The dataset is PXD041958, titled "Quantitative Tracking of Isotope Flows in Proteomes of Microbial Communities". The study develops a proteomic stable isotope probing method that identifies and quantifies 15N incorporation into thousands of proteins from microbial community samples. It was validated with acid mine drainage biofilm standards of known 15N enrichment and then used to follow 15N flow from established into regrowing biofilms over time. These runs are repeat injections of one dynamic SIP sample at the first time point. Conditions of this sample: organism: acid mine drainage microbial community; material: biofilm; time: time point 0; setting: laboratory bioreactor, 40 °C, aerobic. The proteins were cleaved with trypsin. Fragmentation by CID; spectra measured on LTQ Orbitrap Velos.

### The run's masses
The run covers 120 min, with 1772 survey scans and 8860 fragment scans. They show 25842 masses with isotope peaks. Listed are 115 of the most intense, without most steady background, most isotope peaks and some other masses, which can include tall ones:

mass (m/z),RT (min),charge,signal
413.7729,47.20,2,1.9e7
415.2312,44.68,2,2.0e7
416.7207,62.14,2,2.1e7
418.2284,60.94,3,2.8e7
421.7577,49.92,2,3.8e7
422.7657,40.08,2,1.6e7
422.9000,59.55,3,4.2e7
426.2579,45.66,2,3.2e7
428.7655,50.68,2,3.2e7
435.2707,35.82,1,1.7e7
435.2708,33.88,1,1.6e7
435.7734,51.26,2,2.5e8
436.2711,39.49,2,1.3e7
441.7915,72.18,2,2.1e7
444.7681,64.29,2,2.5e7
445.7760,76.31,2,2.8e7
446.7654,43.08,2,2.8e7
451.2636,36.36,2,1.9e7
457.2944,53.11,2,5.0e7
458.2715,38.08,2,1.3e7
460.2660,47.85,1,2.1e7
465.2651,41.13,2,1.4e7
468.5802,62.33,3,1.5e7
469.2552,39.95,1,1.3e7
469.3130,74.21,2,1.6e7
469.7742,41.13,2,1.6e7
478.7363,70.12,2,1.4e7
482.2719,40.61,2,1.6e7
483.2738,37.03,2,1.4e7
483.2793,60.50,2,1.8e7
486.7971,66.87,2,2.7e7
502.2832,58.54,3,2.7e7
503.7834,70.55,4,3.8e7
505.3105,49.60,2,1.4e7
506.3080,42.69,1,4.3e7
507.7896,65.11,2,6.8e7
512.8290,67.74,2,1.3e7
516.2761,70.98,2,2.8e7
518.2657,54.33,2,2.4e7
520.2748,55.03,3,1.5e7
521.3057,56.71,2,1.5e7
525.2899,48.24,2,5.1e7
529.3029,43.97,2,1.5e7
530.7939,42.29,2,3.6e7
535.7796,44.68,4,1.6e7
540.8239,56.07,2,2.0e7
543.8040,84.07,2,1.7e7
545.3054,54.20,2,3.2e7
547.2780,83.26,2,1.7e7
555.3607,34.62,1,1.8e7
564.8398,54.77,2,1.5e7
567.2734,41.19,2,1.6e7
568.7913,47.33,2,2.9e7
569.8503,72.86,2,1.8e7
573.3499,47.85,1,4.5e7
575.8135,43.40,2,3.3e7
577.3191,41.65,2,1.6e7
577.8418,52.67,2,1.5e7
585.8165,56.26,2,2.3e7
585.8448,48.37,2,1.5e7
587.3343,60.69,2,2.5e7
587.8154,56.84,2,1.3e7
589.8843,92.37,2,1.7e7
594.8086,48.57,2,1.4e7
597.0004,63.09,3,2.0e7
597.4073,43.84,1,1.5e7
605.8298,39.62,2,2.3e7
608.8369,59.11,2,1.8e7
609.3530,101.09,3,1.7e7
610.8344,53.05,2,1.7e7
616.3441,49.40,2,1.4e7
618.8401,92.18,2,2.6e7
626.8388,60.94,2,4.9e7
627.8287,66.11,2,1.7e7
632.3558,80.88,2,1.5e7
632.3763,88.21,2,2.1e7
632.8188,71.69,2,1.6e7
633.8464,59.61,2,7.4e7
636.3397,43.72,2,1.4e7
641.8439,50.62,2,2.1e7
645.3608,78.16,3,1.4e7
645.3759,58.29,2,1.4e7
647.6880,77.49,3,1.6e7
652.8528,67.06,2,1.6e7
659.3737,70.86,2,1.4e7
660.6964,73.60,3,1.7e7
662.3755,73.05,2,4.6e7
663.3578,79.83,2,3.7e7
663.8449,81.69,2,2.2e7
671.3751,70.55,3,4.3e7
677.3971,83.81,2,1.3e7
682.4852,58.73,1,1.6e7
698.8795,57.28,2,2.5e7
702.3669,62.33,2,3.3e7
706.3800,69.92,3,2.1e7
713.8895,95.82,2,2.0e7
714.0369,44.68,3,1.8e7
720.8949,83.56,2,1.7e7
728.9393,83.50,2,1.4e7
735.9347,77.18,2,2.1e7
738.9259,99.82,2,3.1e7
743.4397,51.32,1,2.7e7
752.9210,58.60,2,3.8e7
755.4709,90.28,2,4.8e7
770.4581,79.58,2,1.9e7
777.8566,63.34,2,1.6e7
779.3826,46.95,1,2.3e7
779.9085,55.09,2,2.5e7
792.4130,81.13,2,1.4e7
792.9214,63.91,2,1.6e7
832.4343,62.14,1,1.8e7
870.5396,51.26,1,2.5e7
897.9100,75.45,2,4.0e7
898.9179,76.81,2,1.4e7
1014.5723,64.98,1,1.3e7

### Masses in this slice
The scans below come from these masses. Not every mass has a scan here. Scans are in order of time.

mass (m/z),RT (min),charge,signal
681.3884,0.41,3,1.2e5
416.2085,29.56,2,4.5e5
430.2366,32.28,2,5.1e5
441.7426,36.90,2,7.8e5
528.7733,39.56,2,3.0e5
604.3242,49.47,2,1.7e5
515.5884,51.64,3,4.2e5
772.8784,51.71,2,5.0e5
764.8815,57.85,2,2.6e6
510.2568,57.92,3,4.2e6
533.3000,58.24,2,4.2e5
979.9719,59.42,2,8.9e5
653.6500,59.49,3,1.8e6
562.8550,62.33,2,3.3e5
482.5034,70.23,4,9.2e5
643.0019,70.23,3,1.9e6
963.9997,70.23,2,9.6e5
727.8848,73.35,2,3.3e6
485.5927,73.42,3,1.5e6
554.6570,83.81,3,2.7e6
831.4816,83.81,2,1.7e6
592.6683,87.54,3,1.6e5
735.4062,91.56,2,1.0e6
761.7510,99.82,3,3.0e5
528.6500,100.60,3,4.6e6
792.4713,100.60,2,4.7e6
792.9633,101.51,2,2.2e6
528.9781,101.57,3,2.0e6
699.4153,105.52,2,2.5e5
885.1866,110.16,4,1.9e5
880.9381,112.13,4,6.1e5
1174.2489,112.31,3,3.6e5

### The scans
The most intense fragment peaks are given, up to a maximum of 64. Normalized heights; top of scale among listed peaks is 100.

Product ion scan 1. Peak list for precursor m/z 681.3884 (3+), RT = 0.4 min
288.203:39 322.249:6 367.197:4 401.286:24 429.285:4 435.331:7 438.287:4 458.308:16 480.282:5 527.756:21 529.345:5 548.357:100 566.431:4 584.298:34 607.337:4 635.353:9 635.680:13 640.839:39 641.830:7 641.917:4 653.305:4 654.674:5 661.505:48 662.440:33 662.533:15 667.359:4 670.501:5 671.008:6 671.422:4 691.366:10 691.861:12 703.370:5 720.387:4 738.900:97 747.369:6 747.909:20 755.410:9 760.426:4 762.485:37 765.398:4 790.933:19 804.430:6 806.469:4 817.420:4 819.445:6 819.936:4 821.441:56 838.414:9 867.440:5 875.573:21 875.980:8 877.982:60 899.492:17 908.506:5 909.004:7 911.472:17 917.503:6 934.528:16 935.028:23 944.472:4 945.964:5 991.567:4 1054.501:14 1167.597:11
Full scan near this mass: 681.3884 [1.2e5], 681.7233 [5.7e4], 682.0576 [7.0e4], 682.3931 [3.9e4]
Likeliest peptide: LLGEEEPTNALLTLFLIR
Certainty: 90%
Alternative assignments: none close
Assignments: 288.203 [y2]; 401.286 [y3]; 429.285 [y7-H2O++]; 438.287 [y7++]; 548.357 [y4]; 653.305 [b6-H2O]; 762.485 [y6]; 806.469 [y14-H2O++]; 875.573 [y7]; 899.492 [y16-H2O++]; 908.506 [y16++]; 909.004 [y16++ isotope]; 1054.501 [b10]; 1167.597 [b11]

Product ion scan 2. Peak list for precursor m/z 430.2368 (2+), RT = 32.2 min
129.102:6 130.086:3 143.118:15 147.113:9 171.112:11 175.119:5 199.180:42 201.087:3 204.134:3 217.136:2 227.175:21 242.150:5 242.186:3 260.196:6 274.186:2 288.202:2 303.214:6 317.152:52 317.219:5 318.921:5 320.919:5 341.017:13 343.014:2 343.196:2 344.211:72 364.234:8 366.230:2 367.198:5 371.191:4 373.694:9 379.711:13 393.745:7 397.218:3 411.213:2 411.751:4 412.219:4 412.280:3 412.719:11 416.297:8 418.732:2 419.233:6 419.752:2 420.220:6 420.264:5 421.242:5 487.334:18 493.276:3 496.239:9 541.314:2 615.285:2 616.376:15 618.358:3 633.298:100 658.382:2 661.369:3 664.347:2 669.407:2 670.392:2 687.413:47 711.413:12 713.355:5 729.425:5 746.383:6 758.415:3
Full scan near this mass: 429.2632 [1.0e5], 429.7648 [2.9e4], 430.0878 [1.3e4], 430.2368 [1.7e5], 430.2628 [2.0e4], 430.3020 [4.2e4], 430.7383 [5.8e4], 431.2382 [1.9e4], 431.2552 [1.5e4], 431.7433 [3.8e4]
Likeliest peptide: LLEHYGK
Certainty: 40%
Alternative assignments: LIEHYGK (prob. 40%); other (prob. 20%)
Assignments for the leading candidate: 129.102 [y1-H2O]; 130.086 [y1-NH3]; 147.113 [y1]; 199.180 [a2]; 204.134 [y2]; 227.175 [b2]; 317.152 [y5++]; 367.198 [y3]; 373.694 [y6++]; 493.276 [b4]; 615.285 [y5-H2O]; 633.298 [y5]; 713.355 [b6]; 746.383 [y6]

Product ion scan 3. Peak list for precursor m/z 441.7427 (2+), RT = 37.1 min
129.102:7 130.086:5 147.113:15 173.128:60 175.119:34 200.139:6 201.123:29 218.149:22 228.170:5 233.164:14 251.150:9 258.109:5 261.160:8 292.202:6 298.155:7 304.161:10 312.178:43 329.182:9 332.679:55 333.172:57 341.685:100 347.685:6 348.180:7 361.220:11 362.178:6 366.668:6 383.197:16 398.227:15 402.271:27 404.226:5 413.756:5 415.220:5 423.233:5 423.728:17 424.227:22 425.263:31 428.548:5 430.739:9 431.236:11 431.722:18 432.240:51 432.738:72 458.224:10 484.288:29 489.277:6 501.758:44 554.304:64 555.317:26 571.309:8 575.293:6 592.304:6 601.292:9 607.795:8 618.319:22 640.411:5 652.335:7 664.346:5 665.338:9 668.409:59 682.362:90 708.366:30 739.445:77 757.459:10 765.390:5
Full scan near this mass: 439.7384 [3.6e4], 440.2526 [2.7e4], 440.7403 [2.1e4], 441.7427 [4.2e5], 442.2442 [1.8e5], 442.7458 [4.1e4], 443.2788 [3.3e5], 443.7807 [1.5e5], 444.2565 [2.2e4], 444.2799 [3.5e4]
Likeliest peptide: SLQELHR
Certainty: 99%
Alternative assignments: none close
Assignments: 173.128 [a2]; 175.119 [y1]; 201.123 [b2]; 251.150 [int LH]; 258.109 [int QE]; 312.178 [y2]; 329.182 [b3]; 332.679 [y5-H2O++]; 333.172 [y5-NH3++]; 341.685 [y5++]; 398.227 [y6++]; 425.263 [y3]; 432.738 [precursor-H2O++]; 458.224 [b4]; 554.304 [y4]; 571.309 [b5]; 664.346 [y5-H2O]; 665.338 [y5-NH3]; 682.362 [y5]; 708.366 [b6]

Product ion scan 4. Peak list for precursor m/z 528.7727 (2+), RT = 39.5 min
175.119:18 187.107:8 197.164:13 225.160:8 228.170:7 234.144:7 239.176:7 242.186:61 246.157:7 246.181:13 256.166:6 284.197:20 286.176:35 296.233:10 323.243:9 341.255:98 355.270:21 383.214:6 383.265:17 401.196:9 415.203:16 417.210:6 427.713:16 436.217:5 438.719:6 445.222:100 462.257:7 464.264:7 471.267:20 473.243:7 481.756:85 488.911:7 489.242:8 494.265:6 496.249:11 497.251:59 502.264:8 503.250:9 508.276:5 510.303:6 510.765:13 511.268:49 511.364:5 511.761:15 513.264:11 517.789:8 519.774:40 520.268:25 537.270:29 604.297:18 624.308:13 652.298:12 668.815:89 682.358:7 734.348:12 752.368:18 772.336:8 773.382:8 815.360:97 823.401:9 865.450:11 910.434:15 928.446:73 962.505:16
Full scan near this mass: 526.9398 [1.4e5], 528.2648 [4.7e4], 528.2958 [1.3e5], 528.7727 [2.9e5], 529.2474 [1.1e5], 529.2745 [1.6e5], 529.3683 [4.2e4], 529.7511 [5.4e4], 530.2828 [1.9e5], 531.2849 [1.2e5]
Likeliest peptide: KIYDTAMSK
Certainty: 98%
Alternative assignments: none close
Assignments: 225.160 [b2-NH3]; 234.144 [y2]; 242.186 [b2]; 436.217 [y4]; 502.264 [b4-H2O]; 503.250 [b4-NH3]; 537.270 [y5]; 604.297 [b5-NH3]; 652.298 [y6]; 815.360 [y7]; 823.401 [b7]; 910.434 [b8]; 928.446 [y8]

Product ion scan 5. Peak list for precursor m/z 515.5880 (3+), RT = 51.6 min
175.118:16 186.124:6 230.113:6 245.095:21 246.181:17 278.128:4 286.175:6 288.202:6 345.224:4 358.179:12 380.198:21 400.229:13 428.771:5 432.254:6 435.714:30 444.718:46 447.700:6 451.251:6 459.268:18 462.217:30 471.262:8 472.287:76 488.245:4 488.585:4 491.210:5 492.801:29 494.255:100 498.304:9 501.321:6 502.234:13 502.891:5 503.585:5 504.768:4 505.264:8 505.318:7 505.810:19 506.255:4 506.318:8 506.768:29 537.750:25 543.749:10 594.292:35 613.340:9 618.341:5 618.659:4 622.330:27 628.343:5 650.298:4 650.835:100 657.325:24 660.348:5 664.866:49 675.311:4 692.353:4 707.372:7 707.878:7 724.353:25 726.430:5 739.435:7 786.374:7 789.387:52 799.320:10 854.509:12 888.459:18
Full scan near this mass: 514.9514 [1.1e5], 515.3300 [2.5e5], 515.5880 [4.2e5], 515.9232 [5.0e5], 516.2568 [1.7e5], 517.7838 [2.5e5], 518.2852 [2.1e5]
Likeliest peptide: PM(ox)IIGEEHYNVAR
Certainty: 99%
Alternative assignments: none close
Assignments: 175.118 [y1]; 245.095 [b2]; 345.224 [y3]; 358.179 [b3]; 380.198 [y6++]; 435.714 [y7-H2O++]; 444.718 [y7++]; 459.268 [y4]; 462.217 [b8++]; 471.262 [b4]; 494.255 [precursor-CH4SO+++]; 537.750 [y9++]; 543.749 [b9++]; 594.292 [y10++]; 622.330 [y5]; 650.298 [b11++]; 650.835 [y11++]; 657.325 [b6]; 692.353 [y12-CH4SO++]; 724.353 [y12++]; 786.374 [b7]

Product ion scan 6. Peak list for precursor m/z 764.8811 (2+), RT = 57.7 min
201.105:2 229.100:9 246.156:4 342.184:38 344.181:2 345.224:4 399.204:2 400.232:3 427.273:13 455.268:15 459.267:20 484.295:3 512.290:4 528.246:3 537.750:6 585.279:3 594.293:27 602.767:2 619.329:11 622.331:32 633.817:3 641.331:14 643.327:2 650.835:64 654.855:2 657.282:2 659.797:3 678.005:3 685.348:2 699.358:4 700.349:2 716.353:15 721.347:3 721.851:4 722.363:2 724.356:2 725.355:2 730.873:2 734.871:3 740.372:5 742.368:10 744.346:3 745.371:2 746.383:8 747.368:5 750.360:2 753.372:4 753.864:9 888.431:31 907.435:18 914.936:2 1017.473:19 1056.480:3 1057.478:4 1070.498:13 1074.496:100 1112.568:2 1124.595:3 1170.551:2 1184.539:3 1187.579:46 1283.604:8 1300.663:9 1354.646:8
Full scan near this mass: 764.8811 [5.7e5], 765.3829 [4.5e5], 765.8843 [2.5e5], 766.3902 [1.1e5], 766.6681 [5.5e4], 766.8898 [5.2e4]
Compared with scan 5, this peptide measures about 15.99 Da lighter. Shared peaks include that scan's y3, y4, y5, y9++, y10++ and y11++. Shifted by that mass, divided by the ion's charge: scan 5's b2 to 229.100, b3 to 342.184, b4 to 455.268, b6 to 641.331, y12++ to 716.353.
Likeliest peptide: PMIIGEEHYNVAR
Certainty: 99%
Alternative assignments: none close
Assignments: 201.105 [a2]; 229.100 [b2]; 246.156 [y2]; 342.184 [b3]; 345.224 [y3]; 427.273 [a4]; 455.268 [b4]; 459.267 [y4]; 484.295 [a5]; 512.290 [b5]; 537.750 [y9++]; 594.293 [y10++]; 622.331 [y5]; 641.331 [b6]; 650.835 [y11++]; 716.353 [y12++]; 742.368 [y6-NH3]; 888.431 [y7]; 907.435 [b8]; 1017.473 [y8]; 1056.480 [y9-H2O]; 1057.478 [y9-NH3]; 1070.498 [b9]; 1074.496 [y9]; 1170.551 [y10-NH3]; 1184.539 [b10]; 1187.579 [y10]; 1283.604 [b11]; 1300.663 [y11]; 1354.646 [b12]

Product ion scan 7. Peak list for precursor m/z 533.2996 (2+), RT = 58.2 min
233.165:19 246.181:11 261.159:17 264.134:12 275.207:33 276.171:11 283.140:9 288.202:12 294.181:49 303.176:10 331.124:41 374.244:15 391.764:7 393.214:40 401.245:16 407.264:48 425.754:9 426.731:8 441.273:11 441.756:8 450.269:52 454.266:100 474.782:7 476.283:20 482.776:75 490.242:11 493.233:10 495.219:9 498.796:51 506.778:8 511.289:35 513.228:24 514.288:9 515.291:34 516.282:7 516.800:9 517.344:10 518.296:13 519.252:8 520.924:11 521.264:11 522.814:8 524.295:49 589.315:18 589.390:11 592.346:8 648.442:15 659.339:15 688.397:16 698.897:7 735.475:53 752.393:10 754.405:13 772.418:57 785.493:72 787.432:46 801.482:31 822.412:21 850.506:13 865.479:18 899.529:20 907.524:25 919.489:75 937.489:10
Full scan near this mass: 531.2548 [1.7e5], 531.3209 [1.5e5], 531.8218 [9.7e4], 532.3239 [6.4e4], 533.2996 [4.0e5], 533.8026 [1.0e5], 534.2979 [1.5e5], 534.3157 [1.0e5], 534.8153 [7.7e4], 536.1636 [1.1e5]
Likeliest peptide: TGGDSLKLFK
Certainty: 99%
Alternative assignments: none close
Assignments: 233.165 [int LF-CO]; 261.159 [int LF]; 276.171 [y2-H2O]; 294.181 [y2]; 331.124 [b4]; 407.264 [y3]; 425.754 [y7++]; 454.266 [y8++]; 482.776 [y9++]; 513.228 [b6-H2O]; 524.295 [precursor-H2O++]; 648.442 [y5]; 659.339 [b7]; 735.475 [y6]; 754.405 [b8-H2O]; 772.418 [b8]; 850.506 [y7]; 907.524 [y8]; 919.489 [b9]

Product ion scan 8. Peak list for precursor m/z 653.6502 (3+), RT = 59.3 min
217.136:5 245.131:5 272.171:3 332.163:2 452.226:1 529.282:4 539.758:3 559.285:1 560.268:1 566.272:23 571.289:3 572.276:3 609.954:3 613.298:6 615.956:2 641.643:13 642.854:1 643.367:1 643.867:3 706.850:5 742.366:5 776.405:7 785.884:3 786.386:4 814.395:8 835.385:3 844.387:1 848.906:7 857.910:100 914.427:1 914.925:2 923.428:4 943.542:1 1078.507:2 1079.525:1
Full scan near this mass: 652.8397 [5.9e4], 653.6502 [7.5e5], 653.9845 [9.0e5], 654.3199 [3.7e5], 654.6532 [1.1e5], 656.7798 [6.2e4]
Likeliest peptide: LMSGSADGVGVQATFHEPR
Certainty: 99%
Alternative assignments: none close
Assignments: 217.136 [a2]; 245.131 [b2]; 272.171 [y2]; 332.163 [b3]; 571.289 [y10++]; 572.276 [y17+++]; 615.956 [y18+++]; 706.850 [y13++]; 742.366 [y14++]; 785.884 [y15++]; 786.386 [y6]; 814.395 [y16++]; 835.385 [b17-H2O++]; 844.387 [b17++]; 848.906 [y17-H2O++]; 857.910 [y17++]; 914.427 [y18-H2O++]; 914.925 [y18-NH3++]; 923.428 [y18++]

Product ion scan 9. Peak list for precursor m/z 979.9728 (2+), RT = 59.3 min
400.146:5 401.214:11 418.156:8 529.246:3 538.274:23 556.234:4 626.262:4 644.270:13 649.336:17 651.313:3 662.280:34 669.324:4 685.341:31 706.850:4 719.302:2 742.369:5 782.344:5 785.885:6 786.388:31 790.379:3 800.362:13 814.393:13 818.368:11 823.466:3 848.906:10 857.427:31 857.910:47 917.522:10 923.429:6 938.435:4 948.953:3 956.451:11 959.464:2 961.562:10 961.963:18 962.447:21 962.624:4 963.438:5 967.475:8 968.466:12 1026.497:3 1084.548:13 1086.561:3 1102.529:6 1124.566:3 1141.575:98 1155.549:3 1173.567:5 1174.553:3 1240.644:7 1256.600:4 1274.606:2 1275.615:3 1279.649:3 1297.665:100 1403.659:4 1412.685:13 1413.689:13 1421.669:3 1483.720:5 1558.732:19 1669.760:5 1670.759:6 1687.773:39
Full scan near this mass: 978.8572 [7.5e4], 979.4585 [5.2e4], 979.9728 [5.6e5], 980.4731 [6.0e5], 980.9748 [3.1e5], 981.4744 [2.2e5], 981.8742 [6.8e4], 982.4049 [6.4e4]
The same neutral mass as scan 8, at another charge and at about the same time. Shared peaks include scan 8's y6, y13++, y14++, y15++, y16++, y17++ and y18++.
Likeliest peptide: LMSGSADGVGVQATFHEPR
Certainty: 99%
Alternative assignments: none close
Assignments: 401.214 [y3]; 529.246 [b6-H2O]; 538.274 [y4]; 644.270 [b7-H2O]; 649.336 [y12++]; 662.280 [b7]; 685.341 [y5]; 706.850 [y13++]; 719.302 [b8]; 742.369 [y14++]; 785.885 [y15++]; 786.388 [y6]; 790.379 [a9]; 800.362 [b9-H2O]; 814.393 [y16++]; 818.368 [b9]; 848.906 [y17-H2O++]; 857.427 [y7]; 857.910 [y17++]; 923.429 [y18++]; 956.451 [b11-H2O]; 967.475 [y8-H2O]; 968.466 [y8-NH3]; 1084.548 [y9]; 1102.529 [b12]; 1141.575 [y10]; 1155.549 [b13-H2O]; 1173.567 [b13]; 1240.644 [y11]; 1256.600 [b14-H2O]; 1274.606 [b14]; 1275.615 [b14 isotope]; 1279.649 [y12-H2O]; 1297.665 [y12]; 1403.659 [b15-H2O]; 1412.685 [y13]; 1413.689 [y13 isotope]; 1421.669 [b15]; 1483.720 [y14]; 1558.732 [b16]; 1669.760 [b17-H2O]; 1670.759 [b17-NH3]; 1687.773 [b17]

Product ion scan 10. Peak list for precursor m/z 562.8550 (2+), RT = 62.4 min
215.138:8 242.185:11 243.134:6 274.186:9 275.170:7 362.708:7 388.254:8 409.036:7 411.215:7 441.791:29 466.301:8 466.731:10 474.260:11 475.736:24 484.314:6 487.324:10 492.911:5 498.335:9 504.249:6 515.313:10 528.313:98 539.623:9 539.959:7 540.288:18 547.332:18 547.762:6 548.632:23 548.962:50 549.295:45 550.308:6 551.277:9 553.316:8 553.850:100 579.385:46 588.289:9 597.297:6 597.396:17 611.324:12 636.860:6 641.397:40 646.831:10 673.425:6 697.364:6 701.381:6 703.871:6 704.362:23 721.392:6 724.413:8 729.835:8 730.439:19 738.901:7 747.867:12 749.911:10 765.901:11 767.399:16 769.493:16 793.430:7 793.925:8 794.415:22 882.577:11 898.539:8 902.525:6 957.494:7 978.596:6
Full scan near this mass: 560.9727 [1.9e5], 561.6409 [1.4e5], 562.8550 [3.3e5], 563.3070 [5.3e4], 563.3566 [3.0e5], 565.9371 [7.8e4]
Likeliest peptide: EILKIPGVQK
Certainty: 99%
Alternative assignments: none close
Assignments: 215.138 [a2]; 242.185 [int LK]; 243.134 [b2]; 275.170 [y2]; 441.791 [y8++]; 466.301 [b4-H2O]; 484.314 [b4]; 498.335 [y9++]; 528.313 [y5]; 553.850 [precursor-H2O++]; 579.385 [b5-H2O]; 597.396 [b5]; 641.397 [y6]; 769.493 [y7]; 882.577 [y8]; 978.596 [b9]

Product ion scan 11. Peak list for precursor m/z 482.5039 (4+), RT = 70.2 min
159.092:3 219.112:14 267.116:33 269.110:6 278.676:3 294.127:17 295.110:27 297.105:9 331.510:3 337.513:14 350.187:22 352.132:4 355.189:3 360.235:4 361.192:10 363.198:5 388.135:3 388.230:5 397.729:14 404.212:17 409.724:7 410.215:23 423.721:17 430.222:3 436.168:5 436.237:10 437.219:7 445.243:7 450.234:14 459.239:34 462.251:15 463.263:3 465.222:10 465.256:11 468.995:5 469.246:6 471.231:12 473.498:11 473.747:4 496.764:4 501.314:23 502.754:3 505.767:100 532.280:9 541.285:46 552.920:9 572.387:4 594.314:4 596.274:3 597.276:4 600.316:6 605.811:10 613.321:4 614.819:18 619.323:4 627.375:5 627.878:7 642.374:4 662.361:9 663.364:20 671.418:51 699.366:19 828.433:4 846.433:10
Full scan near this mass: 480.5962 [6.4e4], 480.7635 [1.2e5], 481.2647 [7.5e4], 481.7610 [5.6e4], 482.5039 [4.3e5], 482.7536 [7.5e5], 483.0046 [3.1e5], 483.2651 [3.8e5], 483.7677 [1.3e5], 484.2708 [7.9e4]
Likeliest peptide: AGIKDVN(deam)FASETAAFTKR
Certainty: 80%
Alternative assignments: other (prob. 20%)
Assignments: 219.112 [int FA]; 337.513 [y9+++]; 350.187 [b7++]; 361.192 [y10+++]; 397.729 [y7++]; 410.215 [y11+++]; 423.721 [b8++]; 450.234 [b9-H2O++]; 459.239 [b9++]; 462.251 [y8++]; 496.764 [y9-H2O++]; 502.754 [b10++]; 505.767 [y9++]; 532.280 [y10-H2O++]; 541.285 [y10++]; 600.316 [y16+++]; 605.811 [y11-H2O++]; 614.819 [y11++]; 619.323 [y17+++]; 699.366 [b7]; 846.433 [b8]

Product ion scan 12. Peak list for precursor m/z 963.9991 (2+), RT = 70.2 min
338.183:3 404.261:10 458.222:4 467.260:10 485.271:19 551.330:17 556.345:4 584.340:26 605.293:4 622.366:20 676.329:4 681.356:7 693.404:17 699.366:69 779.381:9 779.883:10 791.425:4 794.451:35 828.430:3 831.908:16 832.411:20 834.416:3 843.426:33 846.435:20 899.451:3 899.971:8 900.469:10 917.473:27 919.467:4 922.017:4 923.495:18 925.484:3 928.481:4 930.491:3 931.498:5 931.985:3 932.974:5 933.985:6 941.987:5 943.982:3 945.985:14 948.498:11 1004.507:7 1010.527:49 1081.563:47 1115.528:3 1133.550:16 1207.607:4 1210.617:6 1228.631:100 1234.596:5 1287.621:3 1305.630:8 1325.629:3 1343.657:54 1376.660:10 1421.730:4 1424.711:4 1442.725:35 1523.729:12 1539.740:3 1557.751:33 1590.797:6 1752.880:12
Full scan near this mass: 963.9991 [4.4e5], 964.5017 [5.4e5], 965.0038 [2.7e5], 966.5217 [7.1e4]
Likeliest peptide: AGIKDVN(deam)FASETAAFTKR
Certainty: 99%
Alternative assignments: none close
Assignments: 404.261 [y3]; 458.222 [int KDVN(deam)]; 467.260 [b5-H2O]; 485.271 [b5]; 551.330 [y4]; 556.345 [a6]; 584.340 [b6]; 622.366 [y5]; 681.356 [b7-H2O]; 693.404 [y6]; 699.366 [b7]; 779.381 [y14++]; 779.883 [y14++ isotope]; 794.451 [y7]; 828.430 [b8-H2O]; 834.416 [y15-H2O++]; 843.426 [y15++]; 846.435 [b8]; 899.971 [y16++]; 900.469 [y16++ isotope]; 917.473 [b9]; 919.467 [y17-H2O++]; 923.495 [y8]; 928.481 [y17++]; 1004.507 [b10]; 1010.527 [y9]; 1081.563 [y10]; 1115.528 [b11-H2O]; 1133.550 [b11]; 1210.617 [y11-H2O]; 1228.631 [y11]; 1234.596 [b12]; 1287.621 [b13-H2O]; 1305.630 [b13]; 1343.657 [y12]; 1376.660 [b14]; 1424.711 [y13-H2O]; 1442.725 [y13]; 1523.729 [b15]; 1539.740 [y14-H2O]; 1557.751 [y14]; 1752.880 [b17]

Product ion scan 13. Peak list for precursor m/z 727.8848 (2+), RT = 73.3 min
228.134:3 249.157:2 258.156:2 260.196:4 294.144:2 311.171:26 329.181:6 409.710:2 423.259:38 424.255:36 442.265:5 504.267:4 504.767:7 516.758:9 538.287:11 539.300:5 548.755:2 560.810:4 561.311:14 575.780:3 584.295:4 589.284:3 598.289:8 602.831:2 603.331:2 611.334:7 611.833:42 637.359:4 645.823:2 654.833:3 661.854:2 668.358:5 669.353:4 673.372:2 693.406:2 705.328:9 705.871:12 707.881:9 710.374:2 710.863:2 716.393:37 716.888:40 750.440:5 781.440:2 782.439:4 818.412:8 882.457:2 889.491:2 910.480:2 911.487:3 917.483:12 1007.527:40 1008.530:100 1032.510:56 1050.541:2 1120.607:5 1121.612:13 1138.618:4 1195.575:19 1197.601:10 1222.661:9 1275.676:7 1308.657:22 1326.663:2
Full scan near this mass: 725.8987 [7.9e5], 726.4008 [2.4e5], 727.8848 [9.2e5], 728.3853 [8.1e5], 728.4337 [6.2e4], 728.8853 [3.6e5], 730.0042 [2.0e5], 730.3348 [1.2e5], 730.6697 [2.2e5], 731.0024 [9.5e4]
Likeliest peptide: TRFGGGEIVDYLK
Certainty: 99%
Alternative assignments: none close
Assignments: 258.156 [b2]; 260.196 [y2]; 409.710 [b8++]; 423.259 [y3]; 516.758 [b10++]; 538.287 [y4]; 589.284 [b11-H2O++]; 598.289 [b11++]; 637.359 [y5]; 645.823 [b12-H2O++]; 654.833 [b12++]; 668.358 [y12-H2O++]; 705.328 [b7]; 750.440 [y6]; 818.412 [b8]; 889.491 [a9]; 917.483 [b9]; 1032.510 [b10]; 1050.541 [y10]; 1195.575 [b11]; 1308.657 [b12]

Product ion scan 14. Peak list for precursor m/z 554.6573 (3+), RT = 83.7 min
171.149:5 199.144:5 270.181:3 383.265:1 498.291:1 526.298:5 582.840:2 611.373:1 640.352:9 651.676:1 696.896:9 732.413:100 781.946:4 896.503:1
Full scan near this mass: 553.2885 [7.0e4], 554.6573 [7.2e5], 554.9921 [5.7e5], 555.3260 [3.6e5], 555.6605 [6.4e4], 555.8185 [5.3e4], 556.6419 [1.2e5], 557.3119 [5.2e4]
Likeliest peptide: VVALDLGSLVAGTKYR
Certainty: 90%
Alternative assignments: none close
Assignments: 171.149 [a2]; 199.144 [b2]; 270.181 [b3]; 383.265 [b4]; 498.291 [b5]; 526.298 [y10++]; 582.840 [y11++]; 611.373 [b6]; 640.352 [y12++]; 696.896 [y13++]; 732.413 [y14++]; 781.946 [y15++]

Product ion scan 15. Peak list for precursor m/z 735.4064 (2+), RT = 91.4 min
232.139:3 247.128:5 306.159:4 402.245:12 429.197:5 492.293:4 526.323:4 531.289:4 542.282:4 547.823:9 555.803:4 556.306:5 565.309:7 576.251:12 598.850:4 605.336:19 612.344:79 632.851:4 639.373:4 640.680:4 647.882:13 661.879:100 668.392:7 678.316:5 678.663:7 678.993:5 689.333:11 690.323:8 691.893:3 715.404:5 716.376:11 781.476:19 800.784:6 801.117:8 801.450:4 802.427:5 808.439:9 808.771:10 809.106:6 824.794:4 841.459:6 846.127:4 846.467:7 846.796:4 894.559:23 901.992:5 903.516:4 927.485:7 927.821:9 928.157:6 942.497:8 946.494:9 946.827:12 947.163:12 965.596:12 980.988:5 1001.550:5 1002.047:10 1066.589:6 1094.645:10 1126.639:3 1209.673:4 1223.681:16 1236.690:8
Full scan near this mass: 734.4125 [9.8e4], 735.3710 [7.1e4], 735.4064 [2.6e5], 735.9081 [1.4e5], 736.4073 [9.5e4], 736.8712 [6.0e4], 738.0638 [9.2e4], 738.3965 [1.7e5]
Likeliest peptide: MGRPLLIIAEEVE
Certainty: 99%
Alternative assignments: none close
Assignments: 247.128 [y2]; 429.197 [int AEEV]; 547.823 [b10++]; 576.251 [y5]; 612.344 [b11++]; 661.879 [b12++]; 668.392 [b6]; 689.333 [y6]; 781.476 [b7]; 894.559 [b8]; 965.596 [b9]; 1094.645 [b10]; 1223.681 [b11]

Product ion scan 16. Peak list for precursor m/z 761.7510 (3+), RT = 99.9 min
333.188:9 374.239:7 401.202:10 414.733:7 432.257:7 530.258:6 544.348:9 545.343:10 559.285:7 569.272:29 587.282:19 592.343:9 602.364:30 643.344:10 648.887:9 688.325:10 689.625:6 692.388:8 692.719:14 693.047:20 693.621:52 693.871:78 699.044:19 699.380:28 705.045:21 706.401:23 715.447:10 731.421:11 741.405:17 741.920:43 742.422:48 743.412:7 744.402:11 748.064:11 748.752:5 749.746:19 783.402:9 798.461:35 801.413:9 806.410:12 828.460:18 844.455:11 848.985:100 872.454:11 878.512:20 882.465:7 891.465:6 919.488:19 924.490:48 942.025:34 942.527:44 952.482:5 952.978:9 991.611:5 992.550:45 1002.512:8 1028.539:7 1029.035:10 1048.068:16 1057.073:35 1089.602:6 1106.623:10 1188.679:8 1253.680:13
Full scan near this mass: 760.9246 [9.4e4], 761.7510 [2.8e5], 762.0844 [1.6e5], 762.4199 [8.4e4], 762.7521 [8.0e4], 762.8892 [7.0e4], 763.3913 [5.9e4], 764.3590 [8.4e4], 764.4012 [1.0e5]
Likeliest peptide: GIETWTLADINLKPEWVGLK
Certainty: 99%
Alternative assignments: none close
Assignments: 401.202 [b4]; 414.733 [y7++]; 530.258 [int IETW]; 559.285 [a5]; 569.272 [b5-H2O]; 587.282 [b5]; 592.343 [y10++]; 602.364 [y5]; 648.887 [y11++]; 688.325 [b6]; 705.045 [y18+++]; 706.401 [y12++]; 741.920 [y13++]; 742.422 [y13++ isotope]; 783.402 [b7-H2O]; 798.461 [y14++]; 801.413 [b7]; 828.460 [y7]; 844.455 [a8]; 848.985 [y15++]; 872.454 [b8]; 942.025 [y16++]; 942.527 [y16++ isotope]; 992.550 [y17++]; 1048.068 [y18-H2O++]; 1057.073 [y18++]

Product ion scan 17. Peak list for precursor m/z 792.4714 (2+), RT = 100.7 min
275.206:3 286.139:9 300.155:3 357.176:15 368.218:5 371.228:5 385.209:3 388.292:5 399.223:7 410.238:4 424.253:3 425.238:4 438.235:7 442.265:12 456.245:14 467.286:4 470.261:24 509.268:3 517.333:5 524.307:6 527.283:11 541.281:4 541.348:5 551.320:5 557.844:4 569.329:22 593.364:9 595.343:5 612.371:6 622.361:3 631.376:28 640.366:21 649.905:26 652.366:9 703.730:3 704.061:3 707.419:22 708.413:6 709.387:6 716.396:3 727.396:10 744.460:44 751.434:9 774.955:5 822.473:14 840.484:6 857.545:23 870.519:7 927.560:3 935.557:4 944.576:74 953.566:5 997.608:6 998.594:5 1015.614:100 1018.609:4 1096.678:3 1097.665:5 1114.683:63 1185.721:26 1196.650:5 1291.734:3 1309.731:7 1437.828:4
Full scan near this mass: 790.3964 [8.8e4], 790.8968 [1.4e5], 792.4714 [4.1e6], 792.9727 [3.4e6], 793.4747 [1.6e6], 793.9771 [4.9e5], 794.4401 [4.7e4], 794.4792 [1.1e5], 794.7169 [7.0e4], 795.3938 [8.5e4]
Likeliest peptide: GIDLAVASIINELKK
Certainty: 99%
Alternative assignments: none close
Assignments: 275.206 [y2]; 286.139 [b3]; 300.155 [int DLA]; 357.176 [int INE]; 371.228 [a4]; 388.292 [y3]; 399.223 [b4]; 442.265 [a5]; 470.261 [b5]; 517.333 [y4]; 551.320 [b6-H2O]; 557.844 [y10++]; 569.329 [b6]; 593.364 [y11++]; 612.371 [a7]; 622.361 [b7-H2O]; 631.376 [y5]; 640.366 [b7]; 649.905 [y12++]; 707.419 [y13++]; 709.387 [b8-H2O]; 727.396 [b8]; 744.460 [y6]; 822.473 [b9-H2O]; 840.484 [b9]; 857.545 [y7]; 935.557 [b10-H2O]; 944.576 [y8]; 953.566 [b10]; 997.608 [y9-H2O]; 998.594 [y9-NH3]; 1015.614 [y9]; 1096.678 [y10-H2O]; 1097.665 [y10-NH3]; 1114.683 [y10]; 1185.721 [y11]; 1196.650 [b12]; 1291.734 [b13-H2O]; 1309.731 [b13]; 1437.828 [b14]

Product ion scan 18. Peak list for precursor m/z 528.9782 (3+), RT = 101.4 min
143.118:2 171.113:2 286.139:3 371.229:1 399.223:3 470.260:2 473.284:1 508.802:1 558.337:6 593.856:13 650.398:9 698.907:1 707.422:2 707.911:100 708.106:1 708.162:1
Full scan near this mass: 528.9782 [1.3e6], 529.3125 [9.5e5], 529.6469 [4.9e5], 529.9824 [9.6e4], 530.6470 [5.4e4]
Relative to scan 17, this peptide measures about 0.98 Da heavier. Recurring here: scan 17's b3, b4 and b5. Shifted by that mass, divided by the ion's charge: that scan's y10++ to 558.337, y11++ to 593.856, y12++ to 650.398, y13++ to 707.911.
Likeliest peptide: GIDLAVASIIN(deam)ELKK
Certainty: 80%
Alternative assignments: other (prob. 20%)
Assignments: 143.118 [a2]; 171.113 [b2]; 286.139 [b3]; 371.229 [a4]; 399.223 [b4]; 470.260 [b5]; 473.284 [y8++]; 508.802 [y9++]; 558.337 [y10++]; 593.856 [y11++]; 650.398 [y12++]; 698.907 [y13-H2O++]; 707.911 [y13++]

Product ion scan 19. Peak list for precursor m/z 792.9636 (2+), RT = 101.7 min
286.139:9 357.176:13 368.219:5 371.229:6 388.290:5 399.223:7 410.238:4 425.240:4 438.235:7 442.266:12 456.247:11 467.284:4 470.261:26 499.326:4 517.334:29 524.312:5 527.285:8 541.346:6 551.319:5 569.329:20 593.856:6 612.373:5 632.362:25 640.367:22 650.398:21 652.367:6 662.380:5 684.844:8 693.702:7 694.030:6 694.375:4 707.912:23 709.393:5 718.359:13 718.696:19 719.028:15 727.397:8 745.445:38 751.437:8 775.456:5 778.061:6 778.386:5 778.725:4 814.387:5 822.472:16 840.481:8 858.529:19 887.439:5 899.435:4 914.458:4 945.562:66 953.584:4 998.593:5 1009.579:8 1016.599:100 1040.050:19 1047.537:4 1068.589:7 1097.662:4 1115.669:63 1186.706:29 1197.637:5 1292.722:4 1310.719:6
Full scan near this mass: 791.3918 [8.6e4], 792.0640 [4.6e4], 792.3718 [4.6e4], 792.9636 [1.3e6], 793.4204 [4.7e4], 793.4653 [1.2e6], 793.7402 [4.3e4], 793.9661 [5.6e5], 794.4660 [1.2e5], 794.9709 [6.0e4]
Against scan 17, this peptide measures about 0.98 Da heavier. The peaks in common include that scan's b4, b5, b6, b7, b8, b9, y3 and y4. Shifted by that mass: that scan's b12 to 1197.637, b13 to 1310.719, y5 to 632.362, y6 to 745.445, y7 to 858.529.
Likeliest peptide: GIDLAVASIIN(deam)ELKK
Certainty: 99%
Alternative assignments: none close
Assignments: 286.139 [b3]; 371.229 [a4]; 388.290 [y3]; 399.223 [b4]; 442.266 [a5]; 470.261 [b5]; 499.326 [y4-H2O]; 517.334 [y4]; 551.319 [b6-H2O]; 569.329 [b6]; 593.856 [y11++]; 612.373 [a7]; 632.362 [y5]; 640.367 [b7]; 650.398 [y12++]; 707.912 [y13++]; 709.393 [b8-H2O]; 727.397 [b8]; 745.445 [y6]; 822.472 [b9-H2O]; 840.481 [b9]; 858.529 [y7]; 945.562 [y8]; 998.593 [y9-H2O]; 1016.599 [y9]; 1068.589 [b11]; 1097.662 [y10-H2O]; 1115.669 [y10]; 1186.706 [y11]; 1197.637 [b12]; 1310.719 [b13]

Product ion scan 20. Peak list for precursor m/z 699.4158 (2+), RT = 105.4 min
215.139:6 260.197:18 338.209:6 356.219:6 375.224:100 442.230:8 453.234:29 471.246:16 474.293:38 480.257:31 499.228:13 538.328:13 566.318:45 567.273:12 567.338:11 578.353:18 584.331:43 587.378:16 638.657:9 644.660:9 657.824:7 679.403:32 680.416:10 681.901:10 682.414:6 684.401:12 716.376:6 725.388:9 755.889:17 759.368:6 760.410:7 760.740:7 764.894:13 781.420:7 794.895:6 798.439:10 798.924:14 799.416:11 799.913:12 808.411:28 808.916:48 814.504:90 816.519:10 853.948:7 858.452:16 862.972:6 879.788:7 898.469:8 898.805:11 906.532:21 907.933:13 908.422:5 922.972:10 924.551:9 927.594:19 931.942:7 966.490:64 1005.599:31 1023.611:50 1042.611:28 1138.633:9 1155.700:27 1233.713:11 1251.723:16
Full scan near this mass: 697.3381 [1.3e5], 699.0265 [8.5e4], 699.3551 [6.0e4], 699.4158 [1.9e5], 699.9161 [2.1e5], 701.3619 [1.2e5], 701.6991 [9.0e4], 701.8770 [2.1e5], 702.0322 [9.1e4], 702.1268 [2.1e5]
Likeliest peptide: EILDIINLVDIK
Certainty: 99%
Alternative assignments: none close
Assignments: 215.139 [a2]; 260.197 [y2]; 338.209 [b3-H2O]; 356.219 [b3]; 375.224 [y3]; 442.230 [int NLVD]; 453.234 [b4-H2O]; 471.246 [b4]; 474.293 [y4]; 566.318 [b5-H2O]; 578.353 [y10++]; 584.331 [b5]; 587.378 [y5]; 679.403 [b6-H2O]; 814.504 [y7]; 906.532 [b8-H2O]; 927.594 [y8]; 1005.599 [b9-H2O]; 1023.611 [b9]; 1042.611 [y9]; 1138.633 [b10]; 1155.700 [y10]; 1233.713 [b11-H2O]; 1251.723 [b11]

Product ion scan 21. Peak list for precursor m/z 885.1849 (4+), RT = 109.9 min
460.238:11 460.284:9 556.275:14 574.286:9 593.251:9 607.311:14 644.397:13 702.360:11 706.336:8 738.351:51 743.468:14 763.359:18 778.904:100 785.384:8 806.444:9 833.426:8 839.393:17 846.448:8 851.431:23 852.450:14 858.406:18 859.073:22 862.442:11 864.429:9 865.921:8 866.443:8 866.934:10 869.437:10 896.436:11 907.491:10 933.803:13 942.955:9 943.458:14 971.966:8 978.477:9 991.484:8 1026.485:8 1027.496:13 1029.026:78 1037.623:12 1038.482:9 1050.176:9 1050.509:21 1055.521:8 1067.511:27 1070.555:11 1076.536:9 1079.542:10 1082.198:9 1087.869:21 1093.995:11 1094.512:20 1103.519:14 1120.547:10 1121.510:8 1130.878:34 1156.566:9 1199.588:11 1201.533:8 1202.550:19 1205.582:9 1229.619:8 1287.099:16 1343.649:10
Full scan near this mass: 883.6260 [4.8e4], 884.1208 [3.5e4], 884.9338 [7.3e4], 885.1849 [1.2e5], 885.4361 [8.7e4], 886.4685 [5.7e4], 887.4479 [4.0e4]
Likeliest peptide: GKGLTTLVGDEGGFAPSLASHDEAFDLLMM(ox)AIEK at M+1
Certainty: 85%
Alternative assignments: other (prob. 15%)
Assignments: 460.284 [y4]; 556.275 [b12-NH3++]; 607.311 [y5]; 702.360 [b15++]; 738.351 [y6]; 785.384 [b17-H2O++]; 833.426 [y7-H2O]; 851.431 [y7]; 858.406 [b26+++]; 933.803 [b28+++]; 1026.485 [b30+++]; 1027.496 [y29+++]; 1050.176 [b31+++]; 1050.509 [b31+++ isotope]; 1067.511 [y19++]; 1079.542 [y9]; 1087.869 [b32+++]; 1094.512 [y20-NH3++]; 1120.547 [b23++]; 1130.878 [b33+++]; 1229.619 [b25++]; 1287.099 [b26++]; 1343.649 [b27++]

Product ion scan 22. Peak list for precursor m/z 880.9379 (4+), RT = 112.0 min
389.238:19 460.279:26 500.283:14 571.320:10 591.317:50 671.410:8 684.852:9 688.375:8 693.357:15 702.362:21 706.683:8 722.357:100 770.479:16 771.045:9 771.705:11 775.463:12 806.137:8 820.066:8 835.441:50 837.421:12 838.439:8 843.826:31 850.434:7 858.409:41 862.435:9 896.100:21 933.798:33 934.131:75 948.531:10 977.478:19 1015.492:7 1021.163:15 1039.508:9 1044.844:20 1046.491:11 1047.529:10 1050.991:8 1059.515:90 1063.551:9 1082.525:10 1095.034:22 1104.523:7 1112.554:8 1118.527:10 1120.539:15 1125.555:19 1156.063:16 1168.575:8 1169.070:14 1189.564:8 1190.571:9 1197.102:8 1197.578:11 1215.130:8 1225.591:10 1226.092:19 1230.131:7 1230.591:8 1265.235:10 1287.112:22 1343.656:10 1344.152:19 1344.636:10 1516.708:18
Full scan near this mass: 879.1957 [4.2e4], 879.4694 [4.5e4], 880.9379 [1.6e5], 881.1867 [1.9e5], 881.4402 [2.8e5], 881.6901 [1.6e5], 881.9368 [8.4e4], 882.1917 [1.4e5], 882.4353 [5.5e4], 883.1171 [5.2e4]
Likeliest peptide: GKGLTTLVGDEGGFAPSLASHDEAFDLLMMAIEK
Certainty: 99%
Alternative assignments: none close
Assignments: 389.238 [y3]; 460.279 [y4]; 591.317 [y5]; 671.410 [b7]; 693.357 [b15-H2O++]; 702.362 [b15++]; 706.683 [y19+++]; 722.357 [y6]; 770.479 [b8]; 771.045 [b24+++]; 820.066 [b25+++]; 835.441 [y7]; 858.409 [b26+++]; 896.100 [b27+++]; 933.798 [b28+++]; 934.131 [b28+++ isotope]; 948.531 [y8]; 977.478 [b29+++]; 1021.163 [b30+++]; 1044.844 [b31+++]; 1050.991 [y19-NH3++]; 1059.515 [y19++]; 1063.551 [y9]; 1082.525 [b32+++]; 1095.034 [y20++]; 1112.554 [y32+++]; 1120.539 [b23++]; 1125.555 [b33+++]; 1156.063 [b24++]; 1168.575 [y21++]; 1169.070 [y21++ isotope]; 1225.591 [y23++]; 1226.092 [y23++ isotope]; 1287.112 [b26++]; 1343.656 [b27++]; 1344.152 [b27++ isotope]

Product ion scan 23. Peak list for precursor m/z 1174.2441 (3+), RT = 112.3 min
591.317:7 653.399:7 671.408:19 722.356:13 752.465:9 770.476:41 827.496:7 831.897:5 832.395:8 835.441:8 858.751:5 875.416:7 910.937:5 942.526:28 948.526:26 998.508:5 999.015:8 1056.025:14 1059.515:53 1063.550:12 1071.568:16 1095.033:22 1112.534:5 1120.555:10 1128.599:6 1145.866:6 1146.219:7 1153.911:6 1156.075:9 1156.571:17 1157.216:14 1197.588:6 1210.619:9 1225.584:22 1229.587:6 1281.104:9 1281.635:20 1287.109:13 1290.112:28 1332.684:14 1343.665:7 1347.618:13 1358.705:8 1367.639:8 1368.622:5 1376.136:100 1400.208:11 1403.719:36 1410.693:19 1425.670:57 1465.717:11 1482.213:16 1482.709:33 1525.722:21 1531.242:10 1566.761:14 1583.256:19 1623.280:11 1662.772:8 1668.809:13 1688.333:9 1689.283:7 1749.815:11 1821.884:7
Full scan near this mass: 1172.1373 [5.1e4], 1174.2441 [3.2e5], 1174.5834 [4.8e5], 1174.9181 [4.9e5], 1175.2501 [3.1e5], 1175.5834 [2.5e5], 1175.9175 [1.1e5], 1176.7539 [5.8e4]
The same neutral mass as scan 22, at another charge and at about the same time. Recurring here: that scan's y5, y6, y7, y8, y9, y19++, y20++ and y23++.
Likeliest peptide: GKGLTTLVGDEGGFAPSLASHDEAFDLLMMAIEK
Certainty: 99%
Alternative assignments: none close
Assignments: 591.317 [y5]; 653.399 [b7-H2O]; 671.408 [b7]; 722.356 [y6]; 752.465 [b8-H2O]; 770.476 [b8]; 827.496 [b9]; 831.897 [y14++]; 832.395 [y14++ isotope]; 835.441 [y7]; 875.416 [y15++]; 910.937 [y16++]; 942.526 [b10]; 948.526 [y8]; 998.508 [b21++]; 999.015 [b21++ isotope]; 1056.025 [b22++]; 1059.515 [y19++]; 1063.550 [y9]; 1071.568 [b11]; 1095.033 [y20++]; 1120.555 [b23++]; 1128.599 [b12]; 1156.075 [b24++]; 1156.571 [b24++ isotope]; 1210.619 [y10]; 1225.584 [y23++]; 1229.587 [b25++]; 1281.104 [y24-H2O++]; 1287.109 [b26++]; 1290.112 [y24++]; 1332.684 [b14]; 1343.665 [b27++]; 1347.618 [y25++]; 1367.639 [y26-NH3++]; 1376.136 [y26++]; 1400.208 [b28++]; 1403.719 [b15]; 1410.693 [y12]; 1425.670 [y27++]; 1465.717 [b29++]; 1482.213 [y28++]; 1482.709 [y28++ isotope]; 1525.722 [y13]; 1531.242 [b30++]; 1566.761 [b31++]; 1583.256 [y30++]; 1623.280 [b32++]; 1662.772 [y14]; 1749.815 [y15]

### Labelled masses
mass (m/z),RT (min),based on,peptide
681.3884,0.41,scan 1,LLGEEEPTNALLTLFLIR
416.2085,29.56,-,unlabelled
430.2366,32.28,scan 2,LLEHYGK (I or L uncertain)
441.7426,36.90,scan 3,SLQELHR
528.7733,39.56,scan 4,KIYDTAMSK
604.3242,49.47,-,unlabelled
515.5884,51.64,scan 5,PM(ox)IIGEEHYNVAR
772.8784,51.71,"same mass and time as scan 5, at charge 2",PM(ox)IIGEEHYNVAR
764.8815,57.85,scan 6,PMIIGEEHYNVAR
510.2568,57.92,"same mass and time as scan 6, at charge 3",PMIIGEEHYNVAR
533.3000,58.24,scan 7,TGGDSLKLFK
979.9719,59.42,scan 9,LMSGSADGVGVQATFHEPR
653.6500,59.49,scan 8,LMSGSADGVGVQATFHEPR
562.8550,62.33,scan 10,EILKIPGVQK
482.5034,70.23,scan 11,AGIKDVN(deam)FASETAAFTKR (uncertain)
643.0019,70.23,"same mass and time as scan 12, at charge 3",AGIKDVN(deam)FASETAAFTKR
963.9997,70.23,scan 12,AGIKDVN(deam)FASETAAFTKR
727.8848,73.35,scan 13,TRFGGGEIVDYLK
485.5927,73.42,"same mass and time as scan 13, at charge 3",TRFGGGEIVDYLK
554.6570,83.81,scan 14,VVALDLGSLVAGTKYR
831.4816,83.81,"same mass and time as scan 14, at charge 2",VVALDLGSLVAGTKYR
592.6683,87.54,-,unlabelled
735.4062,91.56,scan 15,MGRPLLIIAEEVE
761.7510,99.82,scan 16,GIETWTLADINLKPEWVGLK
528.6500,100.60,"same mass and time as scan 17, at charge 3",GIDLAVASIINELKK
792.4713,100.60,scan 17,GIDLAVASIINELKK
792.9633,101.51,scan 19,GIDLAVASIIN(deam)ELKK
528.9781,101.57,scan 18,GIDLAVASIIN(deam)ELKK (uncertain)
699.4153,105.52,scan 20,EILDIINLVDIK
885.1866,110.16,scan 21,GKGLTTLVGDEGGFAPSLASHDEAFDLLMM(ox)AIEK at M+1
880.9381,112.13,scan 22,GKGLTTLVGDEGGFAPSLASHDEAFDLLMMAIEK
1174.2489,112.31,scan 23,GKGLTTLVGDEGGFAPSLASHDEAFDLLMMAIEK